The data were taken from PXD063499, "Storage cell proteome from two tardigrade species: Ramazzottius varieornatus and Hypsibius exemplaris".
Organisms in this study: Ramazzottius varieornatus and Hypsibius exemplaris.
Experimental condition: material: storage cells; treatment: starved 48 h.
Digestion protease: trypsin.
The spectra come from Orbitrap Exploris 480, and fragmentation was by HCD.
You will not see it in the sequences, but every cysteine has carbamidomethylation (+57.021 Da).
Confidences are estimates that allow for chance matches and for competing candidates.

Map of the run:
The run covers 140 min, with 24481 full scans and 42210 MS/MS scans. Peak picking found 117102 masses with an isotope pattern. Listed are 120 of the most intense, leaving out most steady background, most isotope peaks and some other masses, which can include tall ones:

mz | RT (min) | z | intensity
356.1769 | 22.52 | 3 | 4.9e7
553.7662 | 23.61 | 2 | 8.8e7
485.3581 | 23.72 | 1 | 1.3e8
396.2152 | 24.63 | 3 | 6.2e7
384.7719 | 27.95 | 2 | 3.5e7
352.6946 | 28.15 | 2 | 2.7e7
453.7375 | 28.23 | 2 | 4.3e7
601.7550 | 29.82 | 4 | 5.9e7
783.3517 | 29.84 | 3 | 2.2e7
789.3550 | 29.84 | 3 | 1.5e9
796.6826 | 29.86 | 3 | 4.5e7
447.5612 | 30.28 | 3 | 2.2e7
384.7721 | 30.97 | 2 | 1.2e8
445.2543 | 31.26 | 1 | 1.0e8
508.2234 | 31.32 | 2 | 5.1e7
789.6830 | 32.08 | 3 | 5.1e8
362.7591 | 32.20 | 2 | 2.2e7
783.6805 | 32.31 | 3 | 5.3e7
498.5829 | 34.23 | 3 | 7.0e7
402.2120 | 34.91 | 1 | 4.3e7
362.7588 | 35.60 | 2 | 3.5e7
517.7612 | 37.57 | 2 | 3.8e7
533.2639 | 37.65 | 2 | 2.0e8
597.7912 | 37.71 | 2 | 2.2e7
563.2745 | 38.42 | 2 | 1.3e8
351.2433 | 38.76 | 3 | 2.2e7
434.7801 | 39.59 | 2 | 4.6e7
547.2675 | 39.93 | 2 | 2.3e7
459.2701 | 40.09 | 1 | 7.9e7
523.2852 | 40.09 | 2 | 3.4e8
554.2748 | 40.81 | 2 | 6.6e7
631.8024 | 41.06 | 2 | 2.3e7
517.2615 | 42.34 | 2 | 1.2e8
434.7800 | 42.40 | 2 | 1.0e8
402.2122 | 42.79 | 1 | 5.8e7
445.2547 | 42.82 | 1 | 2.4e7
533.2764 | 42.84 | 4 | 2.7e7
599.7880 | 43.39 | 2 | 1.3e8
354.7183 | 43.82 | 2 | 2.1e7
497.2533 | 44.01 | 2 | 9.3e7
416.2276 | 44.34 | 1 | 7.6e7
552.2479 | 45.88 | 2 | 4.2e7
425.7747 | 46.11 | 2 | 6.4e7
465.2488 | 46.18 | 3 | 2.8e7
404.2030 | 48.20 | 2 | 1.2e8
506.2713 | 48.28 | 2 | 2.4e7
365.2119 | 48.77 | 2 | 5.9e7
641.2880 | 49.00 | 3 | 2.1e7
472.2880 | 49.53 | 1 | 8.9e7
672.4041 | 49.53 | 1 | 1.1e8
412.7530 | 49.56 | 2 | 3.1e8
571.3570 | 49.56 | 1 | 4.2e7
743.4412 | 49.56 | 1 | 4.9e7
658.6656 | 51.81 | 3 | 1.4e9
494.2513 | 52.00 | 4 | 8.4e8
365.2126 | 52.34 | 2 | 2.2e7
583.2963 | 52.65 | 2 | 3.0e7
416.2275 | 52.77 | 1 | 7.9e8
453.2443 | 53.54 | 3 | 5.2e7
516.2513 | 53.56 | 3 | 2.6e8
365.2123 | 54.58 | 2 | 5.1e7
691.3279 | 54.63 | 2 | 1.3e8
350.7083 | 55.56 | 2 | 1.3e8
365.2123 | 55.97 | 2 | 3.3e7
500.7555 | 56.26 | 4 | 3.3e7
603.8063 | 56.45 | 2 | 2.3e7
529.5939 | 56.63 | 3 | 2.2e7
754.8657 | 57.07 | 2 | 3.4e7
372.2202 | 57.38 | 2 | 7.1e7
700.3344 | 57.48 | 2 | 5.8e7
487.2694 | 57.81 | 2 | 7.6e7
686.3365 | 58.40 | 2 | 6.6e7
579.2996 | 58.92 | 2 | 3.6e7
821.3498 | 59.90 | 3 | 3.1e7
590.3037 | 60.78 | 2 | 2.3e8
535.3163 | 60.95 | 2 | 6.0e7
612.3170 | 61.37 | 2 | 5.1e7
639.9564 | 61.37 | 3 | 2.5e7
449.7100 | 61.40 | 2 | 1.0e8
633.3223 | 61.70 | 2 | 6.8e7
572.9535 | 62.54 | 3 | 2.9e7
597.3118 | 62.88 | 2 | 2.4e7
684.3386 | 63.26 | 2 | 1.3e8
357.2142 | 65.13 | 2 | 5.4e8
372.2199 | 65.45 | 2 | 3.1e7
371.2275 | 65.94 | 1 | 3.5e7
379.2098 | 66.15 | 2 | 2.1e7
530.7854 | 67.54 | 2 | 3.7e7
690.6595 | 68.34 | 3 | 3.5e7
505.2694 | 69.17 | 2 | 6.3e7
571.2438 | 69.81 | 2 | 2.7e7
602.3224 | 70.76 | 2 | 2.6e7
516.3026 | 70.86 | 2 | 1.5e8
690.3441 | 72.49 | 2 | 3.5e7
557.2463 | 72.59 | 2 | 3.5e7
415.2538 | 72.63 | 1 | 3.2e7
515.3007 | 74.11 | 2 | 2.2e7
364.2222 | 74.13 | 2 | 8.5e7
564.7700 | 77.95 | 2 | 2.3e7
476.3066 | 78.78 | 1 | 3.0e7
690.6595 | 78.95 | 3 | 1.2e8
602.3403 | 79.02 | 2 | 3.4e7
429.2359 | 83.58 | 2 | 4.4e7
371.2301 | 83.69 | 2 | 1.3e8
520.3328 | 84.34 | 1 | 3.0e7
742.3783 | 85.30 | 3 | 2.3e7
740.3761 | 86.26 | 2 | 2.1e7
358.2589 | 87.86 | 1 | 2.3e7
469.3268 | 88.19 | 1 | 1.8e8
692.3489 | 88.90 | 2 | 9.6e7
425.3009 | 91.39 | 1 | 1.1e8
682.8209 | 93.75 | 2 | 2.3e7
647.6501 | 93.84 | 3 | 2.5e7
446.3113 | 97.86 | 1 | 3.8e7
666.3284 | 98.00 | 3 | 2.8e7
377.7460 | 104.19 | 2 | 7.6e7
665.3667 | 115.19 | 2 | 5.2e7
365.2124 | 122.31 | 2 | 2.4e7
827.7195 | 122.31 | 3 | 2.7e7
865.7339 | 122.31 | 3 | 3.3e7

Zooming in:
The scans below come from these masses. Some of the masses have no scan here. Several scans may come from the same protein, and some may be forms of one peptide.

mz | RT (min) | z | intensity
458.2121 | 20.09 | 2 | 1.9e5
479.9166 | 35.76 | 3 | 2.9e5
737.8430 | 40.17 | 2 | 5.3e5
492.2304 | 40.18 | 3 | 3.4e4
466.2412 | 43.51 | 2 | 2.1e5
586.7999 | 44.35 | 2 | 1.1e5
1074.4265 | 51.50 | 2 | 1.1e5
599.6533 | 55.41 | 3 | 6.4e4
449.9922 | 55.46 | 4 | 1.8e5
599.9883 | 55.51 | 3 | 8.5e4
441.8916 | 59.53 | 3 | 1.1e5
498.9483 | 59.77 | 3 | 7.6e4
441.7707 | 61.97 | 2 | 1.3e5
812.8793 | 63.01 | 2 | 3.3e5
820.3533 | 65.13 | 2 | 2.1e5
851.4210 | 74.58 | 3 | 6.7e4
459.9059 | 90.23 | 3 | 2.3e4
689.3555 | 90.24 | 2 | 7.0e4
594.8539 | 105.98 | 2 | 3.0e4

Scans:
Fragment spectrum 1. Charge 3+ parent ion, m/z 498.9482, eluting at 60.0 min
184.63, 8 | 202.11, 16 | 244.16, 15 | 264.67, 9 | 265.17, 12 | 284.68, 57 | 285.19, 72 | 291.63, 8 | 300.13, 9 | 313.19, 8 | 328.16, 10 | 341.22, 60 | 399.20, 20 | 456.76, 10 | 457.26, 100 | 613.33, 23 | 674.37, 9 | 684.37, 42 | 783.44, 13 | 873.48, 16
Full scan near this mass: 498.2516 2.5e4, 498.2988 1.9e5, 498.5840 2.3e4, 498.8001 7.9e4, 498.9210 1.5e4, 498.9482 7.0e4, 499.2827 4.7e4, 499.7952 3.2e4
Match: VNNAVLTVASNAPPK - very high, 99%
Protein: Uncharacterized protein (BV898_10243, A0A1W0WKD1)
Annotated peaks:
* 244.16 = y2+ +PK
* 341.22 = y3+ +P
* 613.33 = y6+ +SNA
* 684.37 = y7+ +A
* 783.44 = y8+ +V
* 328.16 = b3+ +VNN
* 399.20 = b4+ +A
* 300.13 = int NNA

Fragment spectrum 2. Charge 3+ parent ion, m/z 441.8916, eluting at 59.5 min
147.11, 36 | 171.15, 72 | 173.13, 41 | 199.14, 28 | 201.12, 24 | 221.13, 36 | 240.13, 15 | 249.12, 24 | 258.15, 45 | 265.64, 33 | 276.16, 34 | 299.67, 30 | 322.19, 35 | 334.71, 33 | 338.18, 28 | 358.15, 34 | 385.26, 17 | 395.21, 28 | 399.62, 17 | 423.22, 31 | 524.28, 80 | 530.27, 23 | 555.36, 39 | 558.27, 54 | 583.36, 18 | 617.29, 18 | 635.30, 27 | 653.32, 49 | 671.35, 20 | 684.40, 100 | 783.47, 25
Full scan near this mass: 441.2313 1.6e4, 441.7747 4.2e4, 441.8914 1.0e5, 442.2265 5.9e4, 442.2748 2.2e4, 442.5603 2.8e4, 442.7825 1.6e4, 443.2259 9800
Match: TVHGYLETFEK - very high, 99%
Protein: glutathione transferase (BV898_10304, A0A1W0WK62)
Annotated peaks:
* 147.11 = y1+ +K
* 276.16 = y2+ +E
* 423.22 = y3+ +F
* 524.28 = y4+ +T
* 653.32 = y5+ +E
* 201.12 = b2+ +TV
* 338.18 = b3+ +H
* 395.21 = b4+ +G
* 558.27 = b5+ +Y
* 671.35 = b6+ +L
* 258.15 = y2-H2O+
* 635.30 = y5-H2O+
* 173.13 = a2+
* 530.27 = a5+
* 221.13 = int TF-CO
* 249.12 = int TF
* 358.15 = int HGY

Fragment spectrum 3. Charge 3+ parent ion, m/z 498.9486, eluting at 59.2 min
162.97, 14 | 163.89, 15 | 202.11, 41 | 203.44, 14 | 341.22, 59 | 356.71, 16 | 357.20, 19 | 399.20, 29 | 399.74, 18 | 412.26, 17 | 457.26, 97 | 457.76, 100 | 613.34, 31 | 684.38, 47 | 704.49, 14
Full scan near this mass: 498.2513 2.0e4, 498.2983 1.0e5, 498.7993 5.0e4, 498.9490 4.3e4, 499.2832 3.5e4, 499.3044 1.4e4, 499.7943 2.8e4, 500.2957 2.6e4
Same precursor as scan 1. Recurring here: scan 1's b4+, y3+, y6+ and y7+.
Match: VNNAVLTVASNAPPK - high, 90%
Protein: Uncharacterized protein (BV898_10243, A0A1W0WKD1)
Annotated peaks:
* 341.22 = y3+ +PPK
* 412.26 = y4+ +A
* 613.34 = y6+ +SN
* 684.38 = y7+ +A
* 399.20 = b4+

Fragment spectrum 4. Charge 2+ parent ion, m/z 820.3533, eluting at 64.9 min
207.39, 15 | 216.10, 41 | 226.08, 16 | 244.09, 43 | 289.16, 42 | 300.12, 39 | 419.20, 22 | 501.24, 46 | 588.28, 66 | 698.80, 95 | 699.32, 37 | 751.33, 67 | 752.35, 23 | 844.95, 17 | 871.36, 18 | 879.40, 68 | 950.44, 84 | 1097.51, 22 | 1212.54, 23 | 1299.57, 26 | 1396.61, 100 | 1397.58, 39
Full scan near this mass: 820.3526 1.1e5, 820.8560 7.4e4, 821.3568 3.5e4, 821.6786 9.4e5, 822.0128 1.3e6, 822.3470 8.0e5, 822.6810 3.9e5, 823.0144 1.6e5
Match: NEPSDFAQYSPDGGR - very high, 99%
Protein: Uncharacterized protein (BV898_10243, A0A1W0WKD1)
Annotated peaks:
* 289.16 = y3+ +GGR
* 501.24 = y5+ +PD
* 588.28 = y6+ +S
* 751.33 = y7+ +Y
* 879.40 = y8+ +Q
* 950.44 = y9+ +A
* 1097.51 = y10+ +F
* 1212.54 = y11+ +D
* 1299.57 = y12+ +S
* 1396.61 = y13+ +P
* 698.80 = y13++
* 244.09 = b2+ +NE
* 226.08 = b2-H2O+
* 871.36 = b8-H2O+
* 216.10 = a2+
* 300.12 = int PSD

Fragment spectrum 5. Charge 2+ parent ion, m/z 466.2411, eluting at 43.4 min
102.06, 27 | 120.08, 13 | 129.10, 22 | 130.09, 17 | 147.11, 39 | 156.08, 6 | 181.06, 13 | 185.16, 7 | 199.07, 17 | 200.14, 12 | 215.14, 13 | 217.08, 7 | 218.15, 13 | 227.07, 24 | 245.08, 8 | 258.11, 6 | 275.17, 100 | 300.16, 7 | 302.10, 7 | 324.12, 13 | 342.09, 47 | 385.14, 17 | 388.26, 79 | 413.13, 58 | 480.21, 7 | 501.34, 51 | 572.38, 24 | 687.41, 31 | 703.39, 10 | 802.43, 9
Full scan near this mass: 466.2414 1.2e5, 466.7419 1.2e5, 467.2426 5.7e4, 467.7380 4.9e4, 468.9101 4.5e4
Match: EDDALIGAK - very high, 99%
Protein: Triosephosphate isomerase (BV898_03731, A0A1W0X401)
Annotated peaks:
* 147.11 = y1+ +K
* 218.15 = y2+ +A
* 275.17 = y3+ +G
* 388.26 = y4+ +I
* 501.34 = y5+ +L
* 572.38 = y6+ +A
* 687.41 = y7+ +D
* 802.43 = y8+ +D
* 245.08 = b2+ +ED
* 129.10 = y1-H2O+
* 130.09 = y1-NH3+
* 200.14 = y2-H2O+
* 227.07 = b2-H2O+
* 342.09 = b3-H2O+
* 413.13 = b4-H2O+
* 102.06 = a1+
* 217.08 = a2+
* 300.16 = int DAL

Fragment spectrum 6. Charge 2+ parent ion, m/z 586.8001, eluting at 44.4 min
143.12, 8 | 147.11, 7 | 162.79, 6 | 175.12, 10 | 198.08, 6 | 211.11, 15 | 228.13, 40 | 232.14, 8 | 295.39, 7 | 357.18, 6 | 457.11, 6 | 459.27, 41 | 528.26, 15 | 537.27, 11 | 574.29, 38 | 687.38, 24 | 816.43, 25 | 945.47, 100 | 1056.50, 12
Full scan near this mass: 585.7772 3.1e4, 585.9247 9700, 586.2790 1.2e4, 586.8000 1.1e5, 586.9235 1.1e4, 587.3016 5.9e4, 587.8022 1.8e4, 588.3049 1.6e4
Match: VQEEIDGAVGR - very high, 99%
Protein: Cytochrome P450 2U1 (BV898_03088, A0A1W0X6P7)
Annotated peaks:
* 175.12 = y1+ +R
* 232.14 = y2+ +G
* 459.27 = y5+ +GAV
* 574.29 = y6+ +D
* 687.38 = y7+ +I
* 816.43 = y8+ +E
* 945.47 = y9+ +E
* 537.27 = y10++ +Q
* 228.13 = b2+ +VQ
* 357.18 = b3+ +E
* 1056.50 = y10-NH3+
* 528.26 = y10-H2O++
* 211.11 = b2-NH3+

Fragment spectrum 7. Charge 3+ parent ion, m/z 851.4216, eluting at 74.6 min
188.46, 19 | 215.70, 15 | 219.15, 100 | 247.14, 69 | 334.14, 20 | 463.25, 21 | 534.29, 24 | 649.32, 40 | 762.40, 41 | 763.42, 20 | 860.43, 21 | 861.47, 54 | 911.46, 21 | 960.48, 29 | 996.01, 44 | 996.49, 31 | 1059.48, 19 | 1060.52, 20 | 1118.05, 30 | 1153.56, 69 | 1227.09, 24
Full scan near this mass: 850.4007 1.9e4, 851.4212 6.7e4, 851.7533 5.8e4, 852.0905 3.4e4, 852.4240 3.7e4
Match: VFADEAVTGRDDQSSIVIDASTQK - very high, 99%
Protein: Cytochrome P450 2U1 (BV898_03088, A0A1W0X6P7)
Annotated peaks:
* 463.25 = y4+
* 534.29 = y5+ +A
* 649.32 = y6+ +D
* 762.40 = y7+ +I
* 861.47 = y8+ +V
* 860.43 = y16++
* 960.48 = y18++ +VT
* 996.01 = y19++ +A
* 1060.52 = y20++ +E
* 1118.05 = y21++ +D
* 1153.56 = y22++ +A
* 1227.09 = y23++ +F
* 247.14 = b2+ +VF
* 219.15 = a2+
* 334.14 = int FAD

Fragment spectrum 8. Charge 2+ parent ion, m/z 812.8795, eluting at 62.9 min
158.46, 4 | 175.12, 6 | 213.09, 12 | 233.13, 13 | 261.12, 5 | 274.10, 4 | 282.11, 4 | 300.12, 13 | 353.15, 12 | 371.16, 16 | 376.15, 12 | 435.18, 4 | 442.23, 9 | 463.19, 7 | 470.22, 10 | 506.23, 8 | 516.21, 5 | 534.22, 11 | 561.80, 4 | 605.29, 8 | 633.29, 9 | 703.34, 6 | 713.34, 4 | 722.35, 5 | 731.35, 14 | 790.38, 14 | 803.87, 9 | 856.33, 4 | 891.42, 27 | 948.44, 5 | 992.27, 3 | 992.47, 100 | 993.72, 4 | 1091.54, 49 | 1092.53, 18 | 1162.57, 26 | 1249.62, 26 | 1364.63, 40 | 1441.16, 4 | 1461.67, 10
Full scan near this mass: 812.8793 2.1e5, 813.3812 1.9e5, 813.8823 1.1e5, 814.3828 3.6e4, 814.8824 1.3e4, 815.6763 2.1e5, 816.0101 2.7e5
Match: YPDSAVTTSTYTYR - very high, 99%
Protein: Uncharacterized protein (BV898_10243, A0A1W0WKD1)
Annotated peaks:
* 175.12 = y1+ +R
* 703.34 = y5+
* 790.38 = y6+ +S
* 891.42 = y7+ +T
* 992.47 = y8+ +T
* 1091.54 = y9+ +V
* 1162.57 = y10+ +A
* 1249.62 = y11+ +S
* 1364.63 = y12+ +D
* 1461.67 = y13+ +P
* 731.35 = y13++
* 261.12 = b2+ +YP
* 376.15 = b3+ +D
* 463.19 = b4+ +S
* 534.22 = b5+ +A
* 633.29 = b6+ +V
* 722.35 = y13-H2O++
* 516.21 = b5-H2O+
* 233.13 = a2+
* 506.23 = a5+
* 605.29 = a6+
* 803.87 = precursor-H2O++
* 213.09 = int PD
* 274.10 = int DSA
* 282.11 = int PDS-H2O
* 300.12 = int PDS
* 470.22 = int PDSAV

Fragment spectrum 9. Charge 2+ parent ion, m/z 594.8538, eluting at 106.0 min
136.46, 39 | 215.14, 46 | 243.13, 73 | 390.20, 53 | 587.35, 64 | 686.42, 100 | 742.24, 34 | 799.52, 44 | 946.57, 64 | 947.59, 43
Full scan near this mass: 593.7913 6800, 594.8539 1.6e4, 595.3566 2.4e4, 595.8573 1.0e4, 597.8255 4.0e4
Match: LEFLVIEVAR - high, 90%
Protein: Polysaccharide biosynthesis domain-containing protein (BV898_09501, A0A1W0WMB1)
Annotated peaks:
* 587.35 = y5+
* 686.42 = y6+ +V
* 799.52 = y7+ +L
* 946.57 = y8+ +F
* 243.13 = b2+ +LE
* 390.20 = b3+ +F
* 215.14 = a2+

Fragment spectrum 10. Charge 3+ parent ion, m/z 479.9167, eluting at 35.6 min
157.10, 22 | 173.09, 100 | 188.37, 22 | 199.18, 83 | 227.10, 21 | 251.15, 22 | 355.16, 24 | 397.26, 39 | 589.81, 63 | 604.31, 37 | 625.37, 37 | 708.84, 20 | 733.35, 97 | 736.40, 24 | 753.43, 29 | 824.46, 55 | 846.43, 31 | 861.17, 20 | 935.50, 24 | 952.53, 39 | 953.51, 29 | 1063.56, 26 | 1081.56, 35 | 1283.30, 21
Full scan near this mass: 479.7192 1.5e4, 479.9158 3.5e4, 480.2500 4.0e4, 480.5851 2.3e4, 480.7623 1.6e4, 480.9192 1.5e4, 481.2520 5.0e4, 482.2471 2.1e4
Match: TASPEQAQEVHLK - very high, 99%
Protein: Triosephosphate isomerase (BV898_03731, A0A1W0X401)
Annotated peaks:
* 397.26 = y3+ +HLK
* 625.37 = y5+ +EV
* 753.43 = y6+ +Q
* 824.46 = y7+ +A
* 952.53 = y8+ +Q
* 1081.56 = y9+ +E
* 589.81 = y10++ +P
* 173.09 = b2+ +TA
* 736.40 = y6-NH3+
* 935.50 = y8-NH3+
* 1063.56 = y9-H2O+
* 227.10 = int PE
* 355.16 = int PEQ

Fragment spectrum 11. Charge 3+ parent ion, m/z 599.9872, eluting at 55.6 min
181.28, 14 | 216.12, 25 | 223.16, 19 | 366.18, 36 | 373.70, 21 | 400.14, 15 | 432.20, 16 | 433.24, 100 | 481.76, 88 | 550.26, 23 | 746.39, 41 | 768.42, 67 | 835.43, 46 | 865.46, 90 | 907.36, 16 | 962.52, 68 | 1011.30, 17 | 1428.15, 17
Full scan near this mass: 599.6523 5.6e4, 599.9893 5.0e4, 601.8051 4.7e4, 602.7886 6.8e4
Match: HIDPSLTAPPPVYHPR at M+1 - high, 90%
Protein: Uncharacterized protein (BV898_10243, A0A1W0WKD1)
Annotated peaks:
* 768.42 = y6+
* 865.46 = y7+ +P
* 433.24 = y7++
* 962.52 = y8+ +P
* 481.76 = y8++
* 366.18 = b3+ +HID
* 550.26 = b5+ +PS
* 835.43 = b8+ +LTA
* 746.39 = b7-H2O+
* 373.70 = b7-H2O++
* 223.16 = a2+

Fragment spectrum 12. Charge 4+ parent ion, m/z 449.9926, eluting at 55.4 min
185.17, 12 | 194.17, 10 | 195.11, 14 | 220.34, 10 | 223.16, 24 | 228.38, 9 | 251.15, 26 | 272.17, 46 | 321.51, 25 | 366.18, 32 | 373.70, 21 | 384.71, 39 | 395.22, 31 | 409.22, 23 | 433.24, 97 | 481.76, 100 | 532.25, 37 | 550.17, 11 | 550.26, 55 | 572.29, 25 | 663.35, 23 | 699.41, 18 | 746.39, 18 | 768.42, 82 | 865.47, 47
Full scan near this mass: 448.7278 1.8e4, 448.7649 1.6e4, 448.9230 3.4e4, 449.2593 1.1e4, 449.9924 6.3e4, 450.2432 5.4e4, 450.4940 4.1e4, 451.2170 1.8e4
Match: HIDPSLTAPPPVYHPR - very high, 99%
Protein: Uncharacterized protein (BV898_10243, A0A1W0WKD1)
Annotated peaks:
* 272.17 = y2+ +PR
* 572.29 = y4+ +YH
* 768.42 = y6+ +PV
* 384.71 = y6++
* 865.47 = y7+ +P
* 433.24 = y7++
* 481.76 = y8++ +P
* 321.51 = y8+++
* 251.15 = b2+ +HI
* 366.18 = b3+ +D
* 550.26 = b5+ +PS
* 663.35 = b6+ +L
* 532.25 = b5-H2O+
* 746.39 = b7-H2O+
* 373.70 = b7-H2O++
* 409.22 = b8-H2O++
* 223.16 = a2+
* 195.11 = int PP

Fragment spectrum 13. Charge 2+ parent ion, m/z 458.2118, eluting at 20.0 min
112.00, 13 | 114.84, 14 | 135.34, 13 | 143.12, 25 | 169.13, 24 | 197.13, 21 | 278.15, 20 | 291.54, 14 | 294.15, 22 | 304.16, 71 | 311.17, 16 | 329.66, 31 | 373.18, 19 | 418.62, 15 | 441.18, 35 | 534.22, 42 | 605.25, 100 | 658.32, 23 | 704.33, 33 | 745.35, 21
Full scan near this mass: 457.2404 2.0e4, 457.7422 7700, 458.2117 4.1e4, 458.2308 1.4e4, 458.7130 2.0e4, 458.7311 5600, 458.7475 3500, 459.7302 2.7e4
Match: NPVADDER - very high, 98%
Protein: Uncharacterized protein (BV898_08969, A0A1W0WP26)
Annotated peaks:
* 304.16 = y2+ +ER
* 534.22 = y4+ +DD
* 605.25 = y5+ +A
* 704.33 = y6+ +V
* 311.17 = b3+ +NPV
* 294.15 = b3-NH3+
* 169.13 = int PV-CO
* 197.13 = int PV

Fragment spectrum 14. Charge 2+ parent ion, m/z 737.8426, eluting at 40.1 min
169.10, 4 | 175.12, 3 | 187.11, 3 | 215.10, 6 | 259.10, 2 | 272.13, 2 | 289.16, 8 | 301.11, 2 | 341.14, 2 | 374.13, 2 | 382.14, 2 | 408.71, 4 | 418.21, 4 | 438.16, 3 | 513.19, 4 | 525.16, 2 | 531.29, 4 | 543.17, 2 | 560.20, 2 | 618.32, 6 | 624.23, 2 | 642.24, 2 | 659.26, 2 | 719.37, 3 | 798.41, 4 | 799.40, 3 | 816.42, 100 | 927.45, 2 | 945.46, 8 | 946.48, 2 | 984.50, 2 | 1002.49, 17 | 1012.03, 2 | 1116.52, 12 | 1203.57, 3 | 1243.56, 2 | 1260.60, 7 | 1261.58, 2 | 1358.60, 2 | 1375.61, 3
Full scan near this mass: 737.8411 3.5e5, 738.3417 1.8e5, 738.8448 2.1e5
Match: VDGSNGEPTSLENR - very high, 99%
Protein: Uncharacterized protein (BV898_10243, A0A1W0WKD1)
Annotated peaks:
* 175.12 = y1+ +R
* 289.16 = y2+ +N
* 418.21 = y3+ +E
* 531.29 = y4+ +L
* 618.32 = y5+ +S
* 719.37 = y6+ +T
* 816.42 = y7+ +P
* 408.71 = y7++
* 945.46 = y8+ +E
* 1002.49 = y9+ +G
* 1116.52 = y10+ +N
* 1203.57 = y11+ +S
* 1260.60 = y12+ +G
* 1375.61 = y13+ +D
* 215.10 = b2+ +VD
* 272.13 = b3+ +G
* 659.26 = b7+
* 798.41 = y7-H2O+
* 799.40 = y7-NH3+
* 927.45 = y8-H2O+
* 1243.56 = y12-NH3+
* 1358.60 = y13-NH3+
* 341.14 = b4-H2O+
* 513.19 = b6-NH3+
* 642.24 = b7-NH3+
* 187.11 = a2+
* 259.10 = int GSN
* 301.11 = int NGE
* 374.13 = int DGSN

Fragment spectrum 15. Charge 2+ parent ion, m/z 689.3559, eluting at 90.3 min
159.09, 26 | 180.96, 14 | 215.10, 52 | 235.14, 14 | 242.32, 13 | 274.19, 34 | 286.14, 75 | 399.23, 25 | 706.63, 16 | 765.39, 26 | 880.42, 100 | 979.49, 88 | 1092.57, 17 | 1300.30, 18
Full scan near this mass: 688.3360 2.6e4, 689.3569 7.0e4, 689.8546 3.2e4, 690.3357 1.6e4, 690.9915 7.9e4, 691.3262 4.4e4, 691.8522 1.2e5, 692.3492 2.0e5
Match: VDALVDYVNDVR - very high, 99%
Protein: glutathione transferase (BV898_10304, A0A1W0WK62)
Annotated peaks:
* 274.19 = y2+ +VR
* 765.39 = y6+
* 880.42 = y7+ +D
* 979.49 = y8+ +V
* 1092.57 = y9+ +L
* 215.10 = b2+ +VD
* 286.14 = b3+ +A
* 399.23 = b4+ +L

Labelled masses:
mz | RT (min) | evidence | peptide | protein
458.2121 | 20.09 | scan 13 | NPVADDER | Uncharacterized protein (A0A1W0WP26)
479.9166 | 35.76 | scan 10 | TASPEQAQEVHLK | Triosephosphate isomerase (A0A1W0X401)
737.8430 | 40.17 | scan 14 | VDGSNGEPTSLENR | Uncharacterized protein (A0A1W0WKD1)
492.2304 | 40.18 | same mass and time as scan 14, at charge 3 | VDGSNGEPTSLENR | Uncharacterized protein (A0A1W0WKD1)
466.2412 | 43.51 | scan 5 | EDDALIGAK | Triosephosphate isomerase (A0A1W0X401)
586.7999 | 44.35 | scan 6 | VQEEIDGAVGR | Cytochrome P450 2U1 (A0A1W0X6P7)
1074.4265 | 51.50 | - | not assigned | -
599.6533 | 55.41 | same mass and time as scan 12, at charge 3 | HIDPSLTAPPPVYHPR | Uncharacterized protein (A0A1W0WKD1)
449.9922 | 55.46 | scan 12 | HIDPSLTAPPPVYHPR | Uncharacterized protein (A0A1W0WKD1)
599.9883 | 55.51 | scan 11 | HIDPSLTAPPPVYHPR at M+1 | Uncharacterized protein (A0A1W0WKD1)
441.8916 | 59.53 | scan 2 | TVHGYLETFEK | glutathione transferase (A0A1W0WK62)
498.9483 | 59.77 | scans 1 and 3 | VNNAVLTVASNAPPK | Uncharacterized protein (A0A1W0WKD1)
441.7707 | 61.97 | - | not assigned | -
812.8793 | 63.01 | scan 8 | YPDSAVTTSTYTYR | Uncharacterized protein (A0A1W0WKD1)
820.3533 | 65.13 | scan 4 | NEPSDFAQYSPDGGR | Uncharacterized protein (A0A1W0WKD1)
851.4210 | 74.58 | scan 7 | VFADEAVTGRDDQSSIVIDASTQK | Cytochrome P450 2U1 (A0A1W0X6P7)
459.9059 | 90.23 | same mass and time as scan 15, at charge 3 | VDALVDYVNDVR | glutathione transferase (A0A1W0WK62)
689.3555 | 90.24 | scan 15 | VDALVDYVNDVR | glutathione transferase (A0A1W0WK62)
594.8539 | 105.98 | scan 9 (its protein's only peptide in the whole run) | LEFLVIEVAR | Polysaccharide biosynthesis domain-containing protein (A0A1W0WMB1) (rests on one peptide)

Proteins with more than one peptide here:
- Scans 1, 3, 4, 8, 11, 12 and 14: 5 peptides of Uncharacterized protein (BV898_10243, A0A1W0WKD1). These scans cover residues 848-861, 891-904, 925-940, 958-972 and 1045-1059 of its 1076 residues.
- Scans 2 and 15: 2 peptides of glutathione transferase (BV898_10304, A0A1W0WK62). These scans cover residues 92-103 and 130-140 of its 211 residues.
- Scans 5 and 10: 2 peptides of Triosephosphate isomerase (BV898_03731, A0A1W0X401). These scans cover residues 103-111 and 174-186 of its 243 residues.
- Scans 6 and 7: 2 peptides of Cytochrome P450 2U1 (BV898_03088, A0A1W0X6P7). These scans cover residues 85-108 and 327-337 of its 494 residues.